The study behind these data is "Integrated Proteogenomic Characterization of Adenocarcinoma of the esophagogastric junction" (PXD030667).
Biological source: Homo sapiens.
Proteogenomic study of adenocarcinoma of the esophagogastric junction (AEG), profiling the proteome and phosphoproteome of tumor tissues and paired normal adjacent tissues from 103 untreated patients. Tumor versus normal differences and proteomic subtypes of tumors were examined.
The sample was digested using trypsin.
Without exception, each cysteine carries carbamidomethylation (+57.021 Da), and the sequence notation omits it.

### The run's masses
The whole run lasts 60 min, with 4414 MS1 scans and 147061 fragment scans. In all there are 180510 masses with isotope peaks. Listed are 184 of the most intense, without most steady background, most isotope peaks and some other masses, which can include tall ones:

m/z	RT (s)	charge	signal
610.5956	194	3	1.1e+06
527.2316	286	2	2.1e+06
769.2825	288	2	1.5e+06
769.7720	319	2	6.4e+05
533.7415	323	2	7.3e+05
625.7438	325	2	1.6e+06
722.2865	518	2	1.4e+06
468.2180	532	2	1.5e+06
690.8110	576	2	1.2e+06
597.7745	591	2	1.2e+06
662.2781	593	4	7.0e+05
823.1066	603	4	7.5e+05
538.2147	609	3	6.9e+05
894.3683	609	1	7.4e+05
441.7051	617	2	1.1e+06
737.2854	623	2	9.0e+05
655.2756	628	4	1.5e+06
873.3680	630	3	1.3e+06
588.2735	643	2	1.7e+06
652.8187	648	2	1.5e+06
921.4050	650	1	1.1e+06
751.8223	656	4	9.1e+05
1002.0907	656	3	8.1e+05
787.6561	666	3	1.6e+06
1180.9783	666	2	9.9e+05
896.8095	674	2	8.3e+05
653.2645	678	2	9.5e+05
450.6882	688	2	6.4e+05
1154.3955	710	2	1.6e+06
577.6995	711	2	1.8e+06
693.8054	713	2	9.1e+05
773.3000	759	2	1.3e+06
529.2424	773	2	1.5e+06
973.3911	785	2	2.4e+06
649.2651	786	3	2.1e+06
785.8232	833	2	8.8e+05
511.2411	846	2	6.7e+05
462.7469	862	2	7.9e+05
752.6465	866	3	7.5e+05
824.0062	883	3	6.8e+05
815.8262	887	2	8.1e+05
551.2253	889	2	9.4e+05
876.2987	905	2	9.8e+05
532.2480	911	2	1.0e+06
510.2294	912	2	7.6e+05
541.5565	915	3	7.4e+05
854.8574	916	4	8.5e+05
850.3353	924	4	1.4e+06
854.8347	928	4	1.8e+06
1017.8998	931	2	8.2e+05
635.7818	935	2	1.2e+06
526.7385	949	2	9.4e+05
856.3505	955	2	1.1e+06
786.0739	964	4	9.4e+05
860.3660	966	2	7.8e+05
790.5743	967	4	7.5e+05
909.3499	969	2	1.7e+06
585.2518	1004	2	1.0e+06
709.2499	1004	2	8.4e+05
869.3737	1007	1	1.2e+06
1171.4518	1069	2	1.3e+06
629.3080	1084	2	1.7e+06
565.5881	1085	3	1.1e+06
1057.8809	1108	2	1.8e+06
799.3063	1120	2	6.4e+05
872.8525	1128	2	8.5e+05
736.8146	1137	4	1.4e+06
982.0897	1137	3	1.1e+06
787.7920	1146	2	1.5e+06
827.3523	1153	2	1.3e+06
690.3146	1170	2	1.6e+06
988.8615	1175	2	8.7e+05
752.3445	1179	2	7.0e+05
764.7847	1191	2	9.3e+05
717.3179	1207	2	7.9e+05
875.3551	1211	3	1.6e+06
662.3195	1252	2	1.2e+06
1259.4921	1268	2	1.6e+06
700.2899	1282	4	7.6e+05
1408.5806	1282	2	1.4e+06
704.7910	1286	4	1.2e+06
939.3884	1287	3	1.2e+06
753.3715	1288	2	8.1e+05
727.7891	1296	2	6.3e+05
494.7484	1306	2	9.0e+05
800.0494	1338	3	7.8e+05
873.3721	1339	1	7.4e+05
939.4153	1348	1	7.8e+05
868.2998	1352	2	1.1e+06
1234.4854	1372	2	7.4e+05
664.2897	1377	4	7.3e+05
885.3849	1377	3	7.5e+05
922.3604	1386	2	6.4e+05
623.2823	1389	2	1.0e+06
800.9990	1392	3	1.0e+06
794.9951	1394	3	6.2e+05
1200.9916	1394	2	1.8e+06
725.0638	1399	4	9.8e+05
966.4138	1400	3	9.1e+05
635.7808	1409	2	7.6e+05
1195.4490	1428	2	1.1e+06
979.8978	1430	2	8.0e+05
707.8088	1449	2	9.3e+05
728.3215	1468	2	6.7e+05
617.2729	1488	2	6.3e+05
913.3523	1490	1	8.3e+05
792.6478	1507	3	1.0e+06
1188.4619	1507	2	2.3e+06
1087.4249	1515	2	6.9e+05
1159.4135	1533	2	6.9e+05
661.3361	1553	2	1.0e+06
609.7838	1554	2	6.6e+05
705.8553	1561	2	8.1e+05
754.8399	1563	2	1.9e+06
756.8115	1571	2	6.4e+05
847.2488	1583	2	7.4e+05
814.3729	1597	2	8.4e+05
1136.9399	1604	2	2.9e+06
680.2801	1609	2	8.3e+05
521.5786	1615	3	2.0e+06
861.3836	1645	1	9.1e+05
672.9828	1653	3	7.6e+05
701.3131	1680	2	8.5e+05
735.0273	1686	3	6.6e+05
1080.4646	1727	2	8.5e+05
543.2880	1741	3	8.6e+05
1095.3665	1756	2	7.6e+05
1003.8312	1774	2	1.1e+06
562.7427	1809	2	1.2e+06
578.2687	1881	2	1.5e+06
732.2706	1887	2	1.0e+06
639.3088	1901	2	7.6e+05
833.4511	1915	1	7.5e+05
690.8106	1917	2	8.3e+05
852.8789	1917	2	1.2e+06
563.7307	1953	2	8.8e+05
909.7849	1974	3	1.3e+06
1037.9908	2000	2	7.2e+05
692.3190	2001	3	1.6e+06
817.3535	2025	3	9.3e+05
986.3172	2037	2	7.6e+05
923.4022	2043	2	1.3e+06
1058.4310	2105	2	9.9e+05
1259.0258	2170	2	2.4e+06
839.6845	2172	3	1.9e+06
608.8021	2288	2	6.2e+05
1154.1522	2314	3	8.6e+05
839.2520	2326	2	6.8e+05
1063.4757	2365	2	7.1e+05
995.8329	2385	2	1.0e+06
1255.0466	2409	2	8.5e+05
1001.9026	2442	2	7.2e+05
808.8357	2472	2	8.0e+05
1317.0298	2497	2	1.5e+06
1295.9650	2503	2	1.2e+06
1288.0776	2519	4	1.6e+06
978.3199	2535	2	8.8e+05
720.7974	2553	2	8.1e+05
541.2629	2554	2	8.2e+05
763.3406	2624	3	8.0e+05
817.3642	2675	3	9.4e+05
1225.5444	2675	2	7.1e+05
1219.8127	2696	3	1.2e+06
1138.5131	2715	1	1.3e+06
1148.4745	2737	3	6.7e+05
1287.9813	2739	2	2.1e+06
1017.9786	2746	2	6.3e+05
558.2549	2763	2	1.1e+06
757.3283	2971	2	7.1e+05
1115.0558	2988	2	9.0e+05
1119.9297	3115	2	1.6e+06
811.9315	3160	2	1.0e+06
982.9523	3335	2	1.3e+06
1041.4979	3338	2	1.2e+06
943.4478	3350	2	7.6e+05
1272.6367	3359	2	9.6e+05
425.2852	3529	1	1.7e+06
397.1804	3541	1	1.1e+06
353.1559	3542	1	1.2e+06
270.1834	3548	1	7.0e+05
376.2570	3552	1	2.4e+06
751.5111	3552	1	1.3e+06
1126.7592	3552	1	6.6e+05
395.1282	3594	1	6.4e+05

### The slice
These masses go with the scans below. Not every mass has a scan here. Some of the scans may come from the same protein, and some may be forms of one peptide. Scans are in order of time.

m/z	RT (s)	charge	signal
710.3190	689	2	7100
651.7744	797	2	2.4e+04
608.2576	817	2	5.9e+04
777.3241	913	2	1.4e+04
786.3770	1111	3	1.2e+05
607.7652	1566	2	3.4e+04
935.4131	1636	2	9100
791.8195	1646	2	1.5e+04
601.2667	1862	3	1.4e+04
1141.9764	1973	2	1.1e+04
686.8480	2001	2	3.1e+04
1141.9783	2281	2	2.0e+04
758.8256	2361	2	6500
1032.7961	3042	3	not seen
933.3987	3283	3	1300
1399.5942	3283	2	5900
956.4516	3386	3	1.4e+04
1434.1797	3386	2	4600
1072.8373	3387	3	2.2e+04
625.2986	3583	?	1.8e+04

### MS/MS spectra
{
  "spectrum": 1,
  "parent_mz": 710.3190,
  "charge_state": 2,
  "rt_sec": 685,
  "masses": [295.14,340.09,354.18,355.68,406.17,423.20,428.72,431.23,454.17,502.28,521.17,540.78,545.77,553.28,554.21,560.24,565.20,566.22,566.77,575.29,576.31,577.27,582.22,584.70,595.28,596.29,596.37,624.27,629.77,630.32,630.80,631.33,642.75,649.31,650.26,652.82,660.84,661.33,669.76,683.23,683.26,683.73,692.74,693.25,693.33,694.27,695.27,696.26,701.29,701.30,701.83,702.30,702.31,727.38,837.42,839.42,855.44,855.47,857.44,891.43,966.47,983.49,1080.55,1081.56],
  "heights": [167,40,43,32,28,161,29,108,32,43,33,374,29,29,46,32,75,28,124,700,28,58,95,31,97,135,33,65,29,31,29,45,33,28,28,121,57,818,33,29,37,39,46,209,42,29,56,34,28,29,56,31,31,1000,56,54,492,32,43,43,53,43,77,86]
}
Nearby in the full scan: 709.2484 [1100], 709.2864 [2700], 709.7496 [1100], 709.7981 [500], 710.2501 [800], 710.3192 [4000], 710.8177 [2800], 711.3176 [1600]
Peptide call: TAS(ph)PQQPQAQQR, 99%
Source protein: a variant or close relative of Sorbin and SH3 domain-containing protein 1 (SORBS1, Q9BX66)
Explained peaks:
  340.09 b3+
  355.68 y6-NH3++
  431.23 y3+
  502.28 y4+
  540.78 y9++
  565.20 b5+
  575.29 y10-H3PO4++
  595.28 b6-H3PO4+
  624.27 y10++
  630.32 y5+
  661.33 p-H3PO4++
  693.25 b6+
  701.30 p-H2O++
  727.38 y6+
  855.44 y7+
  891.43 b9-H3PO4+
  966.47 y8-NH3+
  983.49 y8+
  1080.55 y9+
  1081.56 y9+ M+1

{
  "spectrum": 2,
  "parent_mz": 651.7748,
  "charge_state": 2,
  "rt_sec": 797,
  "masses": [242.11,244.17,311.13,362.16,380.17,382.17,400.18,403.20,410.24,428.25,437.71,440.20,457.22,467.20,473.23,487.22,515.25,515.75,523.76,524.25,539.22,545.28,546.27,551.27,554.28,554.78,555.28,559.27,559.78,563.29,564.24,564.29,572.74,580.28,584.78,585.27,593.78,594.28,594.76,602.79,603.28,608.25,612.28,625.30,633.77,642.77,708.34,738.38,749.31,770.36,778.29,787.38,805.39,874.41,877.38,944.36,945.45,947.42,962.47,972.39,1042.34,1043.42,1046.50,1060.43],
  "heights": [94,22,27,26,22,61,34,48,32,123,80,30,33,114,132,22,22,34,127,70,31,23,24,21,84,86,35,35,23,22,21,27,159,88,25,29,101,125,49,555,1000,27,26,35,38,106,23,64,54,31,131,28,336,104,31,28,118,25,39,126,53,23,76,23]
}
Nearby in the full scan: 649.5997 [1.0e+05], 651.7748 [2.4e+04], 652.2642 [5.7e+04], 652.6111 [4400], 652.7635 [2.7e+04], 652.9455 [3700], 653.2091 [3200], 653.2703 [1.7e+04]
Peptide call: SATAS(ph)PQLSHHS, 99%
Source protein: a variant or close relative of Sorbin and SH3 domain-containing protein 1 (SORBS1, Q9BX66)
Explained peaks:
  242.11 b3-H2O+
  362.16 y3-H2O+
  380.17 y3+
  400.18 b5-H3PO4+
  403.20 y7++
  437.71 y8-H3PO4++
  467.20 y4+
  473.23 y9-H3PO4++
  523.76 y10-H3PO4++
  559.27 y11-H3PO4++
  563.29 int PQLSH
  572.74 y10++
  580.28 y5+
  602.79 p-H3PO4++
  608.25 y11++
  625.30 b7-H3PO4+
  642.77 p-H2O++
  708.34 y6+
  738.38 b8-H3PO4+
  787.38 y7-H2O+
  805.39 y7+
  874.41 y8-H3PO4+
  945.45 y9-H3PO4+
  962.47 b10-H3PO4+
  972.39 y8+
  1043.42 y9+
  1046.50 y10-H3PO4+
  1060.43 b10+

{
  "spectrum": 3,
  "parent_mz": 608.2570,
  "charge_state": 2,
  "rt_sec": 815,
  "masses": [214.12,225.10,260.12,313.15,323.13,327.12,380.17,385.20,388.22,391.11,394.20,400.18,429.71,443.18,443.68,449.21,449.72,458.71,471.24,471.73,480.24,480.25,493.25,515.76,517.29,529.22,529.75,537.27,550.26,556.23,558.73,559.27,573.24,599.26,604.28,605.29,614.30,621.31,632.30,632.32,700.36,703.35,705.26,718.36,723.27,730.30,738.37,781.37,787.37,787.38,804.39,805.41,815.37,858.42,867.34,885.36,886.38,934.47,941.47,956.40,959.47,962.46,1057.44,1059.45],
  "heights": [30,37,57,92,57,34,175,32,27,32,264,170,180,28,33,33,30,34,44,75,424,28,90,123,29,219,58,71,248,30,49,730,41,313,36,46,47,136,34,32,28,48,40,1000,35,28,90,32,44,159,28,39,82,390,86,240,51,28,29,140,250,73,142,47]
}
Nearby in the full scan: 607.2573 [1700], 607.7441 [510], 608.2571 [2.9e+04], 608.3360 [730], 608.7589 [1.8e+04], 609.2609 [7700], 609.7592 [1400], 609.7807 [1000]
Against scan 2, this peptide measures about 87.04 Da lighter. Shifted by that mass: that scan's y4+ to 380.17 (y3+ here), y5+ to 493.25 (y4+ here), y6+ to 621.31 (y5+ here), y7+ to 718.36 (y6+ here), y8+ to 885.36 (y7+ here).
Peptide call: SATAS(ph)PQLSHH, 99%
Source protein: a variant or close relative of Sorbin and SH3 domain-containing protein 1 (SORBS1, Q9BX66)
Explained peaks:
  225.10 int SH
  260.12 b3+
  313.15 b4-H2O+
  380.17 y3+
  394.20 y7-H3PO4++
  400.18 b5-H3PO4+
  429.71 y8-H3PO4++
  443.18 y7++
  480.24 y9-H3PO4++
  493.25 y4+
  515.76 y10-H3PO4++
  529.22 y9++
  556.23 y10-NH3++
  559.27 p-H3PO4++
  599.26 p-H2O++
  604.28 y5-NH3+
  621.31 y5+
  700.36 y6-H2O+
  705.26 b7-H2O+
  718.36 y6+
  723.27 b7+
  738.37 b8-H3PO4+
  787.38 y7-H3PO4+
  858.42 y8-H3PO4+
  867.34 y7-H2O+
  885.36 y7+
  956.40 y8+
  959.47 y9-H3PO4+
  962.46 b10-H3PO4+
  1057.44 y9+

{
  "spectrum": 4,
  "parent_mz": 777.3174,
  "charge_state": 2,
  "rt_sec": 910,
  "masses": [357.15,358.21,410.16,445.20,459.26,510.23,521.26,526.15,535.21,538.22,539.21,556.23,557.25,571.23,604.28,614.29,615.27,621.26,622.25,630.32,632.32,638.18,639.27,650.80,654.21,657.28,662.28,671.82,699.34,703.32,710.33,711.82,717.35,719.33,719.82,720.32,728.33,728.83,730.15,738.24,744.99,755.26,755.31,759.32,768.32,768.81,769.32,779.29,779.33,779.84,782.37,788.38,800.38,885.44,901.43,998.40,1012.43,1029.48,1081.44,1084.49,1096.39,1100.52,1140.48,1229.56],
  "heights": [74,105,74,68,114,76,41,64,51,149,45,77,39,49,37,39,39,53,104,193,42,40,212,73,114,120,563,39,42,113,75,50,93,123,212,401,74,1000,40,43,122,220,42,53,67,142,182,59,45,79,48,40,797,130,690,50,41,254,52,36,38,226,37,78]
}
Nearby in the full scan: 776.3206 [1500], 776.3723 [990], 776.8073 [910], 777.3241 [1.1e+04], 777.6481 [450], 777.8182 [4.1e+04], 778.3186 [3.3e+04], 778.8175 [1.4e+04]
Peptide call: ETPSSS(ph)PASPQETR, 50%; or ETPSS(ph)SPASPQETR, 30%; or ETPS(ph)SSPASPQETR, 10%
Source protein: Sorbin and SH3 domain-containing protein 1 (SORBS1, Q9BX66)
Explained peaks, taking the likeliest candidate:
  571.23 b6-H3PO4+
  630.32 y5+
  662.28 y12++
  699.34 y6-H2O+
  717.35 y6+
  728.33 p-H3PO4++
  768.32 p-H2O++
  768.81 p-NH3++
  769.32 p-NH3++ M+1
  788.38 y7+
  885.44 y8+

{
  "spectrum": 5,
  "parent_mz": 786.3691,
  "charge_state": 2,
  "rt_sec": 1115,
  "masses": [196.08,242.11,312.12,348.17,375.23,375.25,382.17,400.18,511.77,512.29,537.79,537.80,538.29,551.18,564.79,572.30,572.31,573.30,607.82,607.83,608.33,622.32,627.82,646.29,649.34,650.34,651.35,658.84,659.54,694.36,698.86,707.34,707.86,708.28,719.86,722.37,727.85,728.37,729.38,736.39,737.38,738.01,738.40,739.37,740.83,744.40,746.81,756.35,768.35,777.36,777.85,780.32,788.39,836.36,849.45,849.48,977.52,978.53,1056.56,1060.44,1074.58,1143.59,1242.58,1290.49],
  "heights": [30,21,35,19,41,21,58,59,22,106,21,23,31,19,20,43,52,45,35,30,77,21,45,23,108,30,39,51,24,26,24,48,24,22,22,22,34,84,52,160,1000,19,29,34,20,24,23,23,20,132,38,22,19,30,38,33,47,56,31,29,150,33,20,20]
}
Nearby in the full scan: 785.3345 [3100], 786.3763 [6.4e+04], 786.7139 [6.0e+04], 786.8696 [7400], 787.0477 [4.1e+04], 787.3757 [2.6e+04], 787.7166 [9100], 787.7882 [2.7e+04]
Relative to scan 2, the neutral mass is about 269.19 Da heavier. Recurring here: scan 2's b10+. Shifted by that mass: that scan's y3+ to 649.34 (y5+ here), y4+ to 736.39 (y6+ here), y5+ to 849.48 (y7+ here), y6+ to 977.52 (y8+ here), y7+ to 1074.58 (y9+ here).
Peptide call: SATAS(ph)PQLSHHSLR, 99%
Source protein: a variant or close relative of Sorbin and SH3 domain-containing protein 1 (SORBS1, Q9BX66)
Explained peaks:
  242.11 b3-H2O+
  375.23 y3+
  400.18 b5-H3PO4+
  512.29 y4+
  537.79 y9++
  572.31 y10-H3PO4++
  607.82 y11-H3PO4++
  649.34 y5+
  650.34 b13-H3PO4++
  707.34 y12++
  736.39 y6+
  737.38 p-H3PO4++
  777.36 p-H2O++
  777.85 p-NH3++
  836.36 b8+
  849.48 y7+
  977.52 y8+
  1056.56 y9-H2O+
  1060.44 b10+
  1074.58 y9+
  1143.59 y10-H3PO4+

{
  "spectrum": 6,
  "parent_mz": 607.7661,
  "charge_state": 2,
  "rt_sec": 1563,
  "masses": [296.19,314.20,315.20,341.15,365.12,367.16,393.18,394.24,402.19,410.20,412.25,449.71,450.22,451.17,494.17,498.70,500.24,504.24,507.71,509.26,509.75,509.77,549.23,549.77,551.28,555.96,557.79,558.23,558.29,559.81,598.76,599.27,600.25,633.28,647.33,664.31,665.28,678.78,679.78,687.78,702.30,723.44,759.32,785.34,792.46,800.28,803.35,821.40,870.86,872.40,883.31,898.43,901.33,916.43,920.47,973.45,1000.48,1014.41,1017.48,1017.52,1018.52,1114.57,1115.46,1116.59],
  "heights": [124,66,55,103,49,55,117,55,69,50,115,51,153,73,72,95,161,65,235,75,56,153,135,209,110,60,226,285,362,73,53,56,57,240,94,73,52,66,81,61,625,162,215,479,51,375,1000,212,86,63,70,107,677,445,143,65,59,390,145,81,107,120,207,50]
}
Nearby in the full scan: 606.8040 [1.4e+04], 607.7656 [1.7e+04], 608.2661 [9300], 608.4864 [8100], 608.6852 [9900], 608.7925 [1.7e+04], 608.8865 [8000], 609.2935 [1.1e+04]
Peptide call: VTLTS(ph)EEEAR, 99%
Source protein: L-lactate dehydrogenase A chain (LDHA, P00338)
Explained peaks:
  296.19 b3-H2O+
  314.20 b3+
  451.17 y7++
  498.70 y8-H2O++
  504.24 y4+
  507.71 y8++
  549.23 y9-H2O++
  558.23 y9++
  598.76 p-H2O++
  633.28 y5+
  702.30 y6-H3PO4+
  800.28 y6+
  803.35 y7-H3PO4+
  883.31 y7-H2O+
  901.33 y7+
  916.43 y8-H3PO4+
  1014.41 y8+
  1017.48 y9-H3PO4+
  1115.46 y9+

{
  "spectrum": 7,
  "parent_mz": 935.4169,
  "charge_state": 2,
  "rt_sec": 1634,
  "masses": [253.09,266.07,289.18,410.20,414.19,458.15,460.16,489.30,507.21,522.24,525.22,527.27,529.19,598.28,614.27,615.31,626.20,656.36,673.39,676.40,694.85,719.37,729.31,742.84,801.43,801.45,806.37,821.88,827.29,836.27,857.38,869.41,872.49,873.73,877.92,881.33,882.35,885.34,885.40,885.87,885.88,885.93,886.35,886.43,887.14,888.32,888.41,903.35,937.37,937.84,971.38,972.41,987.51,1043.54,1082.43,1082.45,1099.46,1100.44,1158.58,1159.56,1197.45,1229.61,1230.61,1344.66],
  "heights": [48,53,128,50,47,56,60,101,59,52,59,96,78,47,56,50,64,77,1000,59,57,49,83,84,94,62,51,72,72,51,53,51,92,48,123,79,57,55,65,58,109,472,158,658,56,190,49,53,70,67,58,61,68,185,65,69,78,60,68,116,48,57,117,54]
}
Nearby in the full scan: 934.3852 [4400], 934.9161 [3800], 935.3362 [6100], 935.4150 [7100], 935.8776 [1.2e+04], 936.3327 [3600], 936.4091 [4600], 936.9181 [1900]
Peptide call: LS(ph)SSADAN(deam)GNAQPSSLAAK, 90%
Source protein: Sorbin and SH3 domain-containing protein 1 (SORBS1, Q9BX66)
Explained peaks:
  253.09 a2+
  289.18 y3+
  489.30 y5+
  614.27 b7-H3PO4+
  615.31 y13++
  656.36 y7-NH3+
  673.39 y7+
  729.31 b8-H3PO4+
  742.84 y16-H2O++
  801.45 y8+
  827.29 b8+
  872.49 y9+
  886.43 p-H3PO4++
  1043.54 y11+
  1099.46 b12-H3PO4+
  1158.58 y12+
  1197.45 b12+
  1229.61 y13+
  1344.66 y14+

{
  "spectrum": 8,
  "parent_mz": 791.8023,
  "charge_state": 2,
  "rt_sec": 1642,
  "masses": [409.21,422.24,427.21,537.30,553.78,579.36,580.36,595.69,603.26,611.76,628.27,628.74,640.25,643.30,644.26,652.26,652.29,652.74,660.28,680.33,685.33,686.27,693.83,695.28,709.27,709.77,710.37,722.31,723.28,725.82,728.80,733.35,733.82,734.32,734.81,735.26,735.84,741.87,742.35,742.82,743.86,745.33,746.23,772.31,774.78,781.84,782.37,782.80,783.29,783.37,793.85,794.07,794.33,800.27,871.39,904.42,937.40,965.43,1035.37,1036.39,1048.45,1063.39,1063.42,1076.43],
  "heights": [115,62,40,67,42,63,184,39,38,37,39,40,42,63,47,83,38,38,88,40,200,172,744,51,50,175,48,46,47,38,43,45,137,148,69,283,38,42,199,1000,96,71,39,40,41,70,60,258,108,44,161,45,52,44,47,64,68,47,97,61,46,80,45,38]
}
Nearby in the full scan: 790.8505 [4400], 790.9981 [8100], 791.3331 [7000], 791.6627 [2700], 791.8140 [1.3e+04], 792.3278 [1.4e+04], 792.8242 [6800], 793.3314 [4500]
Peptide call: LPQT(ph)S(ph)DDEKKDF, 90%
Source protein: SRA stem-loop-interacting RNA-binding protein, mitochondrial (SLIRP, Q9GZT3)
Explained peaks:
  409.21 y3+
  422.24 b4-H3PO4+
  537.30 y4+
  660.28 b11-H3PO4++
  686.27 y11-H3PO4++
  709.27 b11++
  735.26 y11++
  742.82 p-H3PO4++
  782.80 p-H2O++
  783.29 p-NH3++
  965.43 y8-H3PO4+
  1063.39 y8+
  1076.43 b9-H3PO4+

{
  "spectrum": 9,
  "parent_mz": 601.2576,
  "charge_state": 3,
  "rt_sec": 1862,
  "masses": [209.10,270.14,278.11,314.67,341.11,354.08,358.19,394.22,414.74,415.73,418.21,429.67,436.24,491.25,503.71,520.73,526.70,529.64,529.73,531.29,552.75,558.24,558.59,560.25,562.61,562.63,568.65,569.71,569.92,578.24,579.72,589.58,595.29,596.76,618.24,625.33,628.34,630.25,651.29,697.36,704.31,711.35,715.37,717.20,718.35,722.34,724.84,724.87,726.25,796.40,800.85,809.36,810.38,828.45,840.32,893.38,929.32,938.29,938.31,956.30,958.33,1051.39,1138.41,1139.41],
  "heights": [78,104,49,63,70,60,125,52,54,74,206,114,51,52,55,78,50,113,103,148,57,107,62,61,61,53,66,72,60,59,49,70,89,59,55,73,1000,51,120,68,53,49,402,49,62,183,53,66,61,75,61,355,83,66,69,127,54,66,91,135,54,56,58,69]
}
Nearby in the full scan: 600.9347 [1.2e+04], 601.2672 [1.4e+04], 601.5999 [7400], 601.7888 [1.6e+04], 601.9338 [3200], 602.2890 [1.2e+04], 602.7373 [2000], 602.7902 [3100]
Peptide call: Y(ph)AVY(ph)MVVTSHGVSTK, 50%
Source protein: Integrin alpha-M (ITGAM, P11215), if the peptide is right
Explained peaks:
  314.67 y6++
  358.19 y7++
  628.34 y6+
  697.36 y7-H2O+
  715.37 y7+

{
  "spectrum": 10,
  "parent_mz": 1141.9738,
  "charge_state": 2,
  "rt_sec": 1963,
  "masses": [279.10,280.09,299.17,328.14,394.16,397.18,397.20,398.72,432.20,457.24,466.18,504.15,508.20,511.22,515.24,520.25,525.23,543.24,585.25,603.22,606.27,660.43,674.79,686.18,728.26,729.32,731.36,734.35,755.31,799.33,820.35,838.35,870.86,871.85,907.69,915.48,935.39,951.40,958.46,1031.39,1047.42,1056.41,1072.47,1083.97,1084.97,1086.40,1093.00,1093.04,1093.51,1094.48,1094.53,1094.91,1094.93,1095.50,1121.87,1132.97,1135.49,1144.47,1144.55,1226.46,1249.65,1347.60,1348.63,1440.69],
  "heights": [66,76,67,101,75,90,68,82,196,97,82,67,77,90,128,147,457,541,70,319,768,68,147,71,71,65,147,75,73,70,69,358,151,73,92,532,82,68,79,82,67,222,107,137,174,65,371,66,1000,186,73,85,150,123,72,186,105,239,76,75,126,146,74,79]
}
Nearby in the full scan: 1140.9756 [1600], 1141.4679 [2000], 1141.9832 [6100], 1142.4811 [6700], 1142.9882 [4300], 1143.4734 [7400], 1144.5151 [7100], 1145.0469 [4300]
Peptide call: TPESQPDT(ph)PPGT(ph)PLVSQDEK, 90%
Source protein: Bifunctional polynucleotide phosphatase/kinase (PNKP, Q96T60)
Explained peaks:
  397.18 b4-H2O+
  515.24 a5+
  525.23 b5-H2O+
  543.24 b5+
  606.27 y5+
  755.31 b7+
  838.35 b8-H3PO4+
  870.86 y15++
  915.48 y8+
  935.39 b9-H3PO4+
  1093.00 p-H3PO4++
  1132.97 p-H2O++
  1135.49 y10-H2O+
  1249.65 y12-H3PO4+
  1347.60 y12+

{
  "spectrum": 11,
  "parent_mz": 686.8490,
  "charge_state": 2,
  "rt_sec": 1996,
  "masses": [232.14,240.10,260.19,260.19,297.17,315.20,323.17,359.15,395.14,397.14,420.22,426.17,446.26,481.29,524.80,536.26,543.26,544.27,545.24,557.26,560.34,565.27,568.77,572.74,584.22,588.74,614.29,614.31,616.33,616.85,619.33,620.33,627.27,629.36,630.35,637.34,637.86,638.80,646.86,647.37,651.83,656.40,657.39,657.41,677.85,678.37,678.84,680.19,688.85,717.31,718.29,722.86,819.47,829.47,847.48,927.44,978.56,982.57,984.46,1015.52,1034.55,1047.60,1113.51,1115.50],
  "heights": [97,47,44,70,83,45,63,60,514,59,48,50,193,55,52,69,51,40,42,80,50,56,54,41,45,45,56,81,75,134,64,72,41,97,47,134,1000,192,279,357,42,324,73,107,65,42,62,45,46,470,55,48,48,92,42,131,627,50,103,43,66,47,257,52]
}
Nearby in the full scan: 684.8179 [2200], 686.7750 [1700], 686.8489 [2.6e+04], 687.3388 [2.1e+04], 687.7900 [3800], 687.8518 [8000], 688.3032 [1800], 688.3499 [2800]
Peptide call: ARS(ph)PPQPLGELK, 98%
Source protein: Uncharacterized protein MISP3 (MISP3, Q96FF7)
Explained peaks:
  260.19 y2+
  297.17 b3-H3PO4+
  395.14 b3+
  446.26 y4+
  557.26 b10++
  619.33 b6-H3PO4+
  637.86 p-H3PO4++
  656.40 y6+
  677.85 p-H2O++
  717.31 b6+
  829.47 b8-H3PO4+
  927.44 b8+
  978.56 y9+
  984.46 b9+
  1015.52 b10-H3PO4+
  1113.51 b10+

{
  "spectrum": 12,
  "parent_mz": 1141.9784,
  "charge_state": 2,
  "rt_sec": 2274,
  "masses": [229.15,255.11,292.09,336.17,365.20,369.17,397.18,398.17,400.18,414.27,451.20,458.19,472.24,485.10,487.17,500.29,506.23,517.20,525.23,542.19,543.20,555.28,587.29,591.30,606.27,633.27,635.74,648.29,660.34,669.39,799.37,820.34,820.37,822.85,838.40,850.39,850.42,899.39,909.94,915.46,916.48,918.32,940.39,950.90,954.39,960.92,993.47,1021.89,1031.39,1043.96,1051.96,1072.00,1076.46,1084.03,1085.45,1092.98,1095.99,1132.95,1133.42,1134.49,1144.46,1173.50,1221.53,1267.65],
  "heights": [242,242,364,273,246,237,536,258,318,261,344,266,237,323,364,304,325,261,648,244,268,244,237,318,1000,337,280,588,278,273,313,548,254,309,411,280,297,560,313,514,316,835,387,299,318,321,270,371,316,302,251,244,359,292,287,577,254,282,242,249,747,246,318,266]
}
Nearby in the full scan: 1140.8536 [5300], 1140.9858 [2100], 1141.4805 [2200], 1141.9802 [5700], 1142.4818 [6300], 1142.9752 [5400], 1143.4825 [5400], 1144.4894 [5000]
Peptide call: T(ph)PESQPDT(ph)PPGTPLVSQDEK, 80%; or TPES(ph)QPDT(ph)PPGTPLVSQDEK, 5%
Source protein: Bifunctional polynucleotide phosphatase/kinase (PNKP, Q96T60)
Explained peaks, taking the likeliest candidate:
  397.18 b4-H3PO4+
  525.23 b5-H3PO4+
  606.27 y5+
  915.46 y8+
  918.32 b8-H3PO4+
  1092.98 p-H3PO4++
  1132.95 p-H2O++
  1267.65 y12+

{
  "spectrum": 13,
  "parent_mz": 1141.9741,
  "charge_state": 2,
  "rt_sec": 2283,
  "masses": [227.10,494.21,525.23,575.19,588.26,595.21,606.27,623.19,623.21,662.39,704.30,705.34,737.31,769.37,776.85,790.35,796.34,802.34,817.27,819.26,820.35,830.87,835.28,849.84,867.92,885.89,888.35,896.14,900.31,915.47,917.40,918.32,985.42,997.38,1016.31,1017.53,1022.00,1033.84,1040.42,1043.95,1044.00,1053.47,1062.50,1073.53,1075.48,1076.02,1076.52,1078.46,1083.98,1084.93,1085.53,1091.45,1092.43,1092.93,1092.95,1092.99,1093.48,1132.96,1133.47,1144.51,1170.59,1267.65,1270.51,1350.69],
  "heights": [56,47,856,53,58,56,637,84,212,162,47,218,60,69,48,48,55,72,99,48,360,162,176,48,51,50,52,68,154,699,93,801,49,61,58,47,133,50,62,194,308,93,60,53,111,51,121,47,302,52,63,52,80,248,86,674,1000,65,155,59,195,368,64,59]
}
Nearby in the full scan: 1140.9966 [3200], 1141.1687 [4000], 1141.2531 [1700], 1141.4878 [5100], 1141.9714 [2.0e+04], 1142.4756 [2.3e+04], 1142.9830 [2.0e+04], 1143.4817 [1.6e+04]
Peptide call: T(ph)PESQPDT(ph)PPGTPLVSQDEK, 80%; or TPES(ph)QPDT(ph)PPGTPLVSQDEK, 10%
Source protein: Bifunctional polynucleotide phosphatase/kinase (PNKP, Q96T60)
Explained peaks, taking the likeliest candidate:
  525.23 b5-H3PO4+
  588.26 y5-H2O+
  595.21 a5+
  606.27 y5+
  623.21 b5+
  705.34 y6+
  737.31 b7-H3PO4+
  817.27 b7-H2O+
  830.87 y15++
  835.28 b7+
  885.89 y16-H2O++
  915.47 y8+
  918.32 b8-H3PO4+
  1016.31 b8+
  1073.53 y10+
  1092.99 p-H3PO4++
  1093.48 p-H3PO4++ M+1
  1132.96 p-H2O++
  1133.47 p-NH3++
  1170.59 y11+
  1267.65 y12+
  1270.51 b12-H3PO4+
  1350.69 y13-H3PO4+

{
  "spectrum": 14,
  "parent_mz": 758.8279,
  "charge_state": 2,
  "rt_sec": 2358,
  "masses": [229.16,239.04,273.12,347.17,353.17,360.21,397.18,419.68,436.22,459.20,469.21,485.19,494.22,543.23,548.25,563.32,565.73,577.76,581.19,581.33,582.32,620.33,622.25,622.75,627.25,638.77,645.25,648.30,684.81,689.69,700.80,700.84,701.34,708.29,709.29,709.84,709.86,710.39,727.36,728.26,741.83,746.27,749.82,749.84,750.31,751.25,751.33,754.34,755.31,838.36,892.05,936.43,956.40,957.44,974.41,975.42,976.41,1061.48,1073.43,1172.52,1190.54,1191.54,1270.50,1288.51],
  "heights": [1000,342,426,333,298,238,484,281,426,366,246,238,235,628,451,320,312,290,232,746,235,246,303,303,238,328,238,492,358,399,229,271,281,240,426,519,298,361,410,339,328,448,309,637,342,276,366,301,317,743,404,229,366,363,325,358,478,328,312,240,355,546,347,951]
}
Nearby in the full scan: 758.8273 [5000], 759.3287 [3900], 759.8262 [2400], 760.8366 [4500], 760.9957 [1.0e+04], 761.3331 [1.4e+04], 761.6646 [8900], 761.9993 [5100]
Peptide call: TPESQPDT(ph)PPGTPL, 65%
Source protein: Bifunctional polynucleotide phosphatase/kinase (PNKP, Q96T60), if the peptide is right
Explained peaks:
  229.16 y2+
  397.18 b4-H2O+
  543.23 b5+
  563.32 y6-H2O+
  581.33 y6+
  709.84 p-H3PO4++
  749.84 p-H2O++
  750.31 p-NH3++
  755.31 b7+
  838.36 b8-H3PO4+
  956.40 y9-H2O+
  974.41 y9+
  975.42 y9+ M+1
  1190.54 b12-H3PO4+
  1270.50 b12-H2O+
  1288.51 b12+

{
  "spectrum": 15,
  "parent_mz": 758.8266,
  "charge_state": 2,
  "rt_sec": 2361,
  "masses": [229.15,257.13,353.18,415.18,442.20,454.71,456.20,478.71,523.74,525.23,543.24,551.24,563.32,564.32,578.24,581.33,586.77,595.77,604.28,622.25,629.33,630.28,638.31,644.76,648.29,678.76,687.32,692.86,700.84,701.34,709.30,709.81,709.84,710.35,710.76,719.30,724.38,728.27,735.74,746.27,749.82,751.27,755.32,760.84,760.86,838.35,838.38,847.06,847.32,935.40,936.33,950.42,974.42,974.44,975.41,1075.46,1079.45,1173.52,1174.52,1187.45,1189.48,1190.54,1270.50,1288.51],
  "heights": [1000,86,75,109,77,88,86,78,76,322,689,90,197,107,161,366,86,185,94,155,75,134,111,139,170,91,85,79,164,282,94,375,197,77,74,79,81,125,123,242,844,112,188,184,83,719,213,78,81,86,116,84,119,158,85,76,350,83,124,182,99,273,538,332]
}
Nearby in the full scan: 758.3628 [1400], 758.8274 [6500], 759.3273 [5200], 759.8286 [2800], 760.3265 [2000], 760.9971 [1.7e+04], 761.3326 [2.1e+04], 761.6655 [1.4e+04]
Peptide call: TPESQPDT(ph)PPGTPL, 98%
Source protein: Bifunctional polynucleotide phosphatase/kinase (PNKP, Q96T60)
Explained peaks:
  229.15 y2+
  353.18 int PPGT
  415.18 b4+
  525.23 b5-H2O+
  543.24 b5+
  563.32 y6-H2O+
  581.33 y6+
  709.84 p-H3PO4++
  749.82 p-H2O++
  755.32 b7+
  838.35 b8-H3PO4+
  935.40 b9-H3PO4+
  936.33 b8+
  974.42 y9+
  1187.45 b11+
  1190.54 b12-H3PO4+
  1270.50 b12-H2O+
  1288.51 b12+

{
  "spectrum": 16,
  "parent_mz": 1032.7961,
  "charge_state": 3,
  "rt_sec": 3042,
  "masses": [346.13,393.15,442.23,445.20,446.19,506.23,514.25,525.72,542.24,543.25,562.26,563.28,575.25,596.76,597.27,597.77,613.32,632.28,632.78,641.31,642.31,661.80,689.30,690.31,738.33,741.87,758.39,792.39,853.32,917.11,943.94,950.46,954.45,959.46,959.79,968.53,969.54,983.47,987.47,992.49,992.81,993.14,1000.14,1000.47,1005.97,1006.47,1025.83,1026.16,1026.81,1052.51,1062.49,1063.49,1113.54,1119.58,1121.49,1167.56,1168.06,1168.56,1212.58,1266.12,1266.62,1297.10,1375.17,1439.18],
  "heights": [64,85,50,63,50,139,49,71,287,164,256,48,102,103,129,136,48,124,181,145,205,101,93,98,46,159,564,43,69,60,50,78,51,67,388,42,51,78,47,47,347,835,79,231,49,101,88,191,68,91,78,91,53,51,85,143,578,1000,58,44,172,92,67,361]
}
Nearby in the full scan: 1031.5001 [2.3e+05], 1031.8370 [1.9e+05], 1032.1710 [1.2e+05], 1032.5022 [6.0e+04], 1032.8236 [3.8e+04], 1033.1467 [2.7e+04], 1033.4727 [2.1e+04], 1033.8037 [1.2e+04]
Peptide call: M(ox)SSAIS(ph)PTPEISSETPGYIYSSNFHAVK, 80%; or M(ox)SSAISPT(ph)PEISSETPGYIYSSNFHAVK, 5%
Source protein: a variant or close relative of Sorbin and SH3 domain-containing protein 1 (SORBS1, Q9BX66)
Explained peaks, taking the likeliest candidate:
  393.15 b4+
  442.23 b5-CH4SO+
  506.23 b5+
  575.25 b6-H3PO4+
  741.87 y13++
  792.39 y14++
  853.32 b8-H2O+
  943.94 y17++
  1000.14 p-H3PO4+++
  1000.47 p-H3PO4+++ M+1
  1026.81 p-H2O+++
  1052.51 y9+
  1113.54 y20++
  1212.58 y22++

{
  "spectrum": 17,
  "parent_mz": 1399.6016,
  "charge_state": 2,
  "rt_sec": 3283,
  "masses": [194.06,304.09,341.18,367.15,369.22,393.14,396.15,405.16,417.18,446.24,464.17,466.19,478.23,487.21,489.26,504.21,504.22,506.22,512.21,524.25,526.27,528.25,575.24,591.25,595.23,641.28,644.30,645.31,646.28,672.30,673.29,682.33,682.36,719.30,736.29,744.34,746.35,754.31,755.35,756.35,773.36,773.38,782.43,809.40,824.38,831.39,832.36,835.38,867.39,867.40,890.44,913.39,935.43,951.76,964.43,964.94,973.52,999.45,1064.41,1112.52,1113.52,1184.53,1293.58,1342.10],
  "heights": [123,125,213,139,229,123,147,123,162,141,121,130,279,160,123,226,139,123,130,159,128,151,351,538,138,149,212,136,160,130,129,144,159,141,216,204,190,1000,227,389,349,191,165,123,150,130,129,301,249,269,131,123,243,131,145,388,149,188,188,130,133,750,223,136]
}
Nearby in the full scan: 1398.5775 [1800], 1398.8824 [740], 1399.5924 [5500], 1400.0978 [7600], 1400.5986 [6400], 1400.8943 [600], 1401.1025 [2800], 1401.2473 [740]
Peptide call: M(ox)SSAIS(ph)PTPEISSETPGYIYSSNFH, 70%; or M(ox)SSAISPTPEISSET(ph)PGYIYSSNFH, 10%; or M(ox)SSAISPT(ph)PEISSETPGYIYSSNFH, 10%; or M(ox)SSAISPTPEISS(ph)ETPGYIYSSNFH, 5%
Source protein: a variant or close relative of Sorbin and SH3 domain-containing protein 1 (SORBS1, Q9BX66)
Explained peaks, taking the likeliest candidate:
  304.09 b3-H2O+
  393.14 b4+
  405.16 int SSET
  417.18 y3+
  504.22 y4+
  506.22 b5+
  575.24 b6-H3PO4+
  591.25 y5+
  672.30 b7-H3PO4+
  736.29 y6-H2O+
  754.31 y6+
  773.36 b8-H3PO4+
  867.40 y7+
  964.43 y17++
  999.45 b10-H3PO4+
  1112.52 b11-H3PO4+
  1184.53 y10+

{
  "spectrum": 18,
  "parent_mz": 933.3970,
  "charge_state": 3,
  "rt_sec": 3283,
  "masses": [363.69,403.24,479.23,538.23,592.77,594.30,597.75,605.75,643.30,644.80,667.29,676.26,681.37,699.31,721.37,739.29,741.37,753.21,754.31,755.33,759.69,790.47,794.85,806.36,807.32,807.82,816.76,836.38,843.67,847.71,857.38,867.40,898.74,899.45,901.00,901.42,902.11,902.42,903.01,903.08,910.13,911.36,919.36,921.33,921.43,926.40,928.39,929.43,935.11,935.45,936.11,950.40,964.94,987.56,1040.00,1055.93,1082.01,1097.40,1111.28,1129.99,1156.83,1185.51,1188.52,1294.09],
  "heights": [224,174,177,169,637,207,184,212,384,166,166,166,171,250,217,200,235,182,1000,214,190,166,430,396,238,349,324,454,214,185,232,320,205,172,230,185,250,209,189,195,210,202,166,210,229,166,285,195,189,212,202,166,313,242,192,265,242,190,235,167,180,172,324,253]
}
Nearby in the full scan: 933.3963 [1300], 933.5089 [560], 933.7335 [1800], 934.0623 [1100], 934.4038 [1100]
Peptide call: M(ox)SSAIS(ph)PTPEISSETPGYIYSSNFH, 30%; or M(ox)SSAISPT(ph)PEISSETPGYIYSSNFH, 5%
Source protein: a variant or close relative of Sorbin and SH3 domain-containing protein 1 (SORBS1, Q9BX66), if the peptide is right
Explained peaks, taking the likeliest candidate:
  592.77 y10++
  643.30 y11++
  699.31 y12-NH3++
  754.31 y6+
  794.85 y14++
  867.40 y7+
  1097.40 b10+

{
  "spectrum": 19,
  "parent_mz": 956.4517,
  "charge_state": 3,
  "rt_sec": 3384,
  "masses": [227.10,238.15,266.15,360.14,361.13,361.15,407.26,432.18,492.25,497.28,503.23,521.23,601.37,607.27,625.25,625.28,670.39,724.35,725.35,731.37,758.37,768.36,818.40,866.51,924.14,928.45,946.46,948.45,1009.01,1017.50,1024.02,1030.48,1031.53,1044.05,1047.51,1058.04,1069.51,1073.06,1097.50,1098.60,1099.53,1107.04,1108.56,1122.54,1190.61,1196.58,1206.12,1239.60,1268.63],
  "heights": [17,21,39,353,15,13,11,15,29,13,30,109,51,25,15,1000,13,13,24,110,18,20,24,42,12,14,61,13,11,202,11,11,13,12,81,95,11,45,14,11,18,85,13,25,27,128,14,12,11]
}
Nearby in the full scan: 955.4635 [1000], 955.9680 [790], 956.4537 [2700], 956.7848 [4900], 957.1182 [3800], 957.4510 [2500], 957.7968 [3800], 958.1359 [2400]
Peptide call: ASGSFAPISQTPPSFS(ph)PPPPLVPPAPED, 80%; or ASGSFAPISQTPPS(ph)FSPPPPLVPPAPED, 5%
Source protein: Sorbin and SH3 domain-containing protein 1 (SORBS1, Q9BX66)
Explained peaks, taking the likeliest candidate:
  227.10 int PE
  266.15 int PPA
  360.14 y3+
  407.26 int PPLV
  432.18 b5-H2O+
  492.25 int PPAPE
  503.23 b6-H2O+
  521.23 b6+
  601.37 int PPPPLV
  607.27 y6-H2O+
  625.28 y6+
  724.35 y7+
  731.37 b8+
  818.40 b9+
  928.45 b10-H2O+
  946.46 b10+
  1030.48 b11-NH3+
  1031.53 y10+
  1047.51 b11+

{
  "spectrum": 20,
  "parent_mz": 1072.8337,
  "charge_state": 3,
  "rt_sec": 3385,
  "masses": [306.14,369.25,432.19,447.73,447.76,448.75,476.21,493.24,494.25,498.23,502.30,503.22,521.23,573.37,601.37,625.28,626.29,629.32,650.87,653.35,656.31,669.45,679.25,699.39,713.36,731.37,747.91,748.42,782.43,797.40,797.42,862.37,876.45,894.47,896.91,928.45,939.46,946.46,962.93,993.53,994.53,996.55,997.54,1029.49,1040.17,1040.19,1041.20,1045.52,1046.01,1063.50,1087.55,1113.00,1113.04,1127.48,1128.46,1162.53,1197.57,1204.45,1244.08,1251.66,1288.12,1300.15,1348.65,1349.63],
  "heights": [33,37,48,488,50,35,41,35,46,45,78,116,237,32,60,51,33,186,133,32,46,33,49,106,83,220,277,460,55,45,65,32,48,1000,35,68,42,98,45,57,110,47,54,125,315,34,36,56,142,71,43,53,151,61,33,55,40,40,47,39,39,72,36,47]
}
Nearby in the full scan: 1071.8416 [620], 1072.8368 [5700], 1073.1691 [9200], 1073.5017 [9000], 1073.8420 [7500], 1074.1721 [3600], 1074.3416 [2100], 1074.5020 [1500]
Peptide call: ASGSFAPISQT(ph)PPSFS(ph)PPPPLVPPAPEDLR, 85%
Source protein: Sorbin and SH3 domain-containing protein 1 (SORBS1, Q9BX66)
Explained peaks:
  306.14 int SFA
  432.19 b5-H2O+
  447.73 y8++
  493.24 a6+
  502.30 int PPPPL
  503.22 b6-H2O+
  521.23 b6+
  601.37 int PPPPLV
  629.32 y5+
  650.87 y12++
  699.39 y13++
  713.36 b8-H2O+
  731.37 b8+
  747.91 y14++
  748.42 y14++ M+1
  782.43 y15-H3PO4++
  797.42 y7+
  876.45 y8-H2O+
  894.47 y8+
  928.45 b10-H2O+
  939.46 y17-H2O++
  946.46 b10+
  993.53 y9+
  996.55 y19-H3PO4++
  1029.49 b11-H3PO4+
  1040.17 p-H3PO4+++
  1045.52 y19++
  1127.48 b11+
  1348.65 y24++

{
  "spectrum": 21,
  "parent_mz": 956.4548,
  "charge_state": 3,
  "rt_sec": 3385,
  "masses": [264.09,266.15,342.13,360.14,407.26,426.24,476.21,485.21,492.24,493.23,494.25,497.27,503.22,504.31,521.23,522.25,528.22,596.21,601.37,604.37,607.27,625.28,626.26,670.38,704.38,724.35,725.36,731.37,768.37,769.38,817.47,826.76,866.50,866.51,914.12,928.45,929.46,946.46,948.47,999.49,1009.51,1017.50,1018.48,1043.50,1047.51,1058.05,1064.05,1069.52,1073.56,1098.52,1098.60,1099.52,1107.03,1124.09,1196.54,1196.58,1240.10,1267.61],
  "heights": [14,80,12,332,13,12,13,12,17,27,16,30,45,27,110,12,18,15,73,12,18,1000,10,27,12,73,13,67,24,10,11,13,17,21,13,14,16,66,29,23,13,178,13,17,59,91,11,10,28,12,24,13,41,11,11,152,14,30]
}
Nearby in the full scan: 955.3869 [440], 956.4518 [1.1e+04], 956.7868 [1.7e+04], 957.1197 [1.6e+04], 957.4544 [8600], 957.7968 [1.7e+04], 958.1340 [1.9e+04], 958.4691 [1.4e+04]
Relative to scan 20, the neutral mass is about 349.14 Da lighter. The two peak together, so the shorter may have broken off the longer in the ion source. Recurring here: that scan's b6+, b8+ and b10+.
Peptide call: ASGSFAPISQTPPSFS(ph)PPPPLVPPAPED, 85%
Source protein: Sorbin and SH3 domain-containing protein 1 (SORBS1, Q9BX66)
Explained peaks:
  266.15 int PPA
  342.13 y3-H2O+
  360.14 y3+
  407.26 int PPLV
  492.24 int PPAPE
  503.22 b6-H2O+
  504.31 int PPPLV
  521.23 b6+
  528.22 y5+
  596.21 int PPSFS(ph)
  601.37 int PPPPLV
  607.27 y6-H2O+
  625.28 y6+
  724.35 y7+
  731.37 b8+
  928.45 b10-H2O+
  929.46 b10-H2O+ M+1
  946.46 b10+
  1047.51 b11+

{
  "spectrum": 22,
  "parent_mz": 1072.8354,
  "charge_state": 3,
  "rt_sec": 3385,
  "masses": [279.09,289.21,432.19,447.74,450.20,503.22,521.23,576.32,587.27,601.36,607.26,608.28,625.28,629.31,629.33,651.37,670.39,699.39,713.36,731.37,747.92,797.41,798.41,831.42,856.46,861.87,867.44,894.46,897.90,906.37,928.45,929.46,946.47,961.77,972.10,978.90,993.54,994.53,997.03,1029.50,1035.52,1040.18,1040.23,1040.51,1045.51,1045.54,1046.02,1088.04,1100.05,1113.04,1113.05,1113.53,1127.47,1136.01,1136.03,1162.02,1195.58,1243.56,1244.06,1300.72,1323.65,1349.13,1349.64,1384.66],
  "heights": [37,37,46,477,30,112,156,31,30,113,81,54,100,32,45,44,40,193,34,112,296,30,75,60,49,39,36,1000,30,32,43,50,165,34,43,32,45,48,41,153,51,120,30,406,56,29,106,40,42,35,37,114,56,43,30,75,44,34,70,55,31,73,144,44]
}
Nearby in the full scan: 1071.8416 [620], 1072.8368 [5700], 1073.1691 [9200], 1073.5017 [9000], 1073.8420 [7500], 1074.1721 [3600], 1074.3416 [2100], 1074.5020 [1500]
Same precursor as scan 20 and at about the same time. Recurring here: scan 20's y5+, y7+, y8+, y8++, y9+, y13++, y14++ and y19++.
Peptide call: ASGSFAPISQT(ph)PPSFS(ph)PPPPLVPPAPEDLR, 75%; or ASGSFAPIS(ph)QTPPSFS(ph)PPPPLVPPAPEDLR, 10%
Source protein: Sorbin and SH3 domain-containing protein 1 (SORBS1, Q9BX66)
Explained peaks, taking the likeliest candidate:
  432.19 b5-H2O+
  447.74 y8++
  450.20 b5+
  503.22 b6-H2O+
  521.23 b6+
  601.36 int PPPPLV
  629.33 y5+
  699.39 y13++
  713.36 b8-H2O+
  731.37 b8+
  747.92 y14++
  797.41 y7+
  831.42 y15++
  894.46 y8+
  928.45 b10-H2O+
  929.46 b10-H2O+ M+1
  946.47 b10+
  993.54 y9+
  1029.50 b11-H3PO4+
  1040.18 p-H3PO4+++
  1040.51 p-H3PO4+++ M+1
  1045.51 y19++
  1046.02 y19++ M+1
  1127.47 b11+
  1136.03 y20++
  1243.56 y22++
  1244.06 y22++ M+1
  1300.72 y12+

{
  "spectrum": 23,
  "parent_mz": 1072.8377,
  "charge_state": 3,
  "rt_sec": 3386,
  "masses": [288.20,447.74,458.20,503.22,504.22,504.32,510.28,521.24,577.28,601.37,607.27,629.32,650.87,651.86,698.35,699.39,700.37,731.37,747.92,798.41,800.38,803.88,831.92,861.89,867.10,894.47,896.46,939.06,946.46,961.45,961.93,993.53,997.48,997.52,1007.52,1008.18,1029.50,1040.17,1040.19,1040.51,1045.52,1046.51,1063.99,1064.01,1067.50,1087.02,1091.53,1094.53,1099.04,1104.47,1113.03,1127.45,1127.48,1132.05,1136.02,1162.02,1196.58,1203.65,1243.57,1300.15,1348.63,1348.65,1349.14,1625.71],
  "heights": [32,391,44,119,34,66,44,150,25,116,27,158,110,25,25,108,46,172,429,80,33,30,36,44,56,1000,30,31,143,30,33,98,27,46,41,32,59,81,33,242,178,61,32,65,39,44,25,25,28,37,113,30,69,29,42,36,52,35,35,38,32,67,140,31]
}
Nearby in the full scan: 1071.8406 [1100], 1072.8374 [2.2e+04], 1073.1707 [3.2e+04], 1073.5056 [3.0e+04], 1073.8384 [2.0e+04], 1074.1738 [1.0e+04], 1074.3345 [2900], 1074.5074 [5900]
Same precursor as scan 20 and at about the same time. Shared peaks include scan 20's y8+, y8++, y9+, y12++, y13++, y14++, y19++ and y24++.
Peptide call: ASGSFAPISQT(ph)PPSFS(ph)PPPPLVPPAPEDLR, 70%; or ASGSFAPISQT(ph)PPS(ph)FSPPPPLVPPAPEDLR, 15%
Source protein: Sorbin and SH3 domain-containing protein 1 (SORBS1, Q9BX66)
Explained peaks, taking the likeliest candidate:
  288.20 y2+
  447.74 y8++
  503.22 b6-H2O+
  504.32 int PPPLV
  521.24 b6+
  601.37 int PPPPLV
  607.27 int PPAPED
  629.32 y5+
  650.87 y12++
  699.39 y13++
  700.37 y6+
  731.37 b8+
  747.92 y14++
  800.38 b9-H2O+
  894.47 y8+
  946.46 b10+
  993.53 y9+
  1029.50 b11-H3PO4+
  1040.19 p-H3PO4+++
  1045.52 y19++
  1127.48 b11+
  1136.02 y20++
  1203.65 y11+
  1243.57 y22++
  1348.65 y24++
  1349.14 y24++ M+1

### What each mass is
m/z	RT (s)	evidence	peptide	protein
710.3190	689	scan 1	TAS(ph)PQQPQAQQR	a variant or close relative of SORBS1
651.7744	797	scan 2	SATAS(ph)PQLSHHS	a variant or close relative of SORBS1
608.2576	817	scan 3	SATAS(ph)PQLSHH	a variant or close relative of SORBS1
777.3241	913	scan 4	ETPSSS(ph)PASPQETR (site uncertain)	SORBS1
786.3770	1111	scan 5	SATAS(ph)PQLSHHSLR	a variant or close relative of SORBS1
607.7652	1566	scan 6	VTLTS(ph)EEEAR	LDHA
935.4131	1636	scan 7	LS(ph)SSADAN(deam)GNAQPSSLAAK	SORBS1
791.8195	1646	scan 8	LPQT(ph)S(ph)DDEKKDF	SLIRP
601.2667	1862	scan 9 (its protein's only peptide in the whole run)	Y(ph)AVY(ph)MVVTSHGVSTK (uncertain)	ITGAM, if the peptide is right (rests on one peptide)
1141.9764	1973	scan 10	TPESQPDT(ph)PPGT(ph)PLVSQDEK	PNKP
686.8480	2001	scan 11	ARS(ph)PPQPLGELK	MISP3
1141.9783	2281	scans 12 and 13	T(ph)PESQPDT(ph)PPGTPLVSQDEK (site uncertain)	PNKP
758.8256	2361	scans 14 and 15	TPESQPDT(ph)PPGTPL	PNKP
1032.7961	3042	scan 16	M(ox)SSAIS(ph)PTPEISSETPGYIYSSNFHAVK (site uncertain)	a variant or close relative of SORBS1
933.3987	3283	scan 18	M(ox)SSAIS(ph)PTPEISSETPGYIYSSNFH (only a guess)	a variant or close relative of SORBS1, if the peptide is right
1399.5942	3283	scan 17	M(ox)SSAIS(ph)PTPEISSETPGYIYSSNFH (site uncertain)	a variant or close relative of SORBS1
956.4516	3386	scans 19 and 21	ASGSFAPISQTPPSFS(ph)PPPPLVPPAPED	SORBS1
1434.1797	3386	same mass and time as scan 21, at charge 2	ASGSFAPISQTPPSFS(ph)PPPPLVPPAPED	SORBS1
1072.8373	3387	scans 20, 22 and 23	ASGSFAPISQT(ph)PPSFS(ph)PPPPLVPPAPEDLR	SORBS1
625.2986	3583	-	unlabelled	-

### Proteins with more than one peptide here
- Scans 1, 2, 3, 4, 5, 7, 16, 17, 19, 20, 21, 22 and 23: 10 peptides of Sorbin and SH3 domain-containing protein 1 (SORBS1, Q9BX66) or of its close relatives. Scan 18 may belong here too.
- Scans 10, 12, 13 and 15: 2 peptides of Bifunctional polynucleotide phosphatase/kinase (PNKP, Q96T60). These scans cover residues 111-130 of its 521 residues. Scan 14 may belong here too.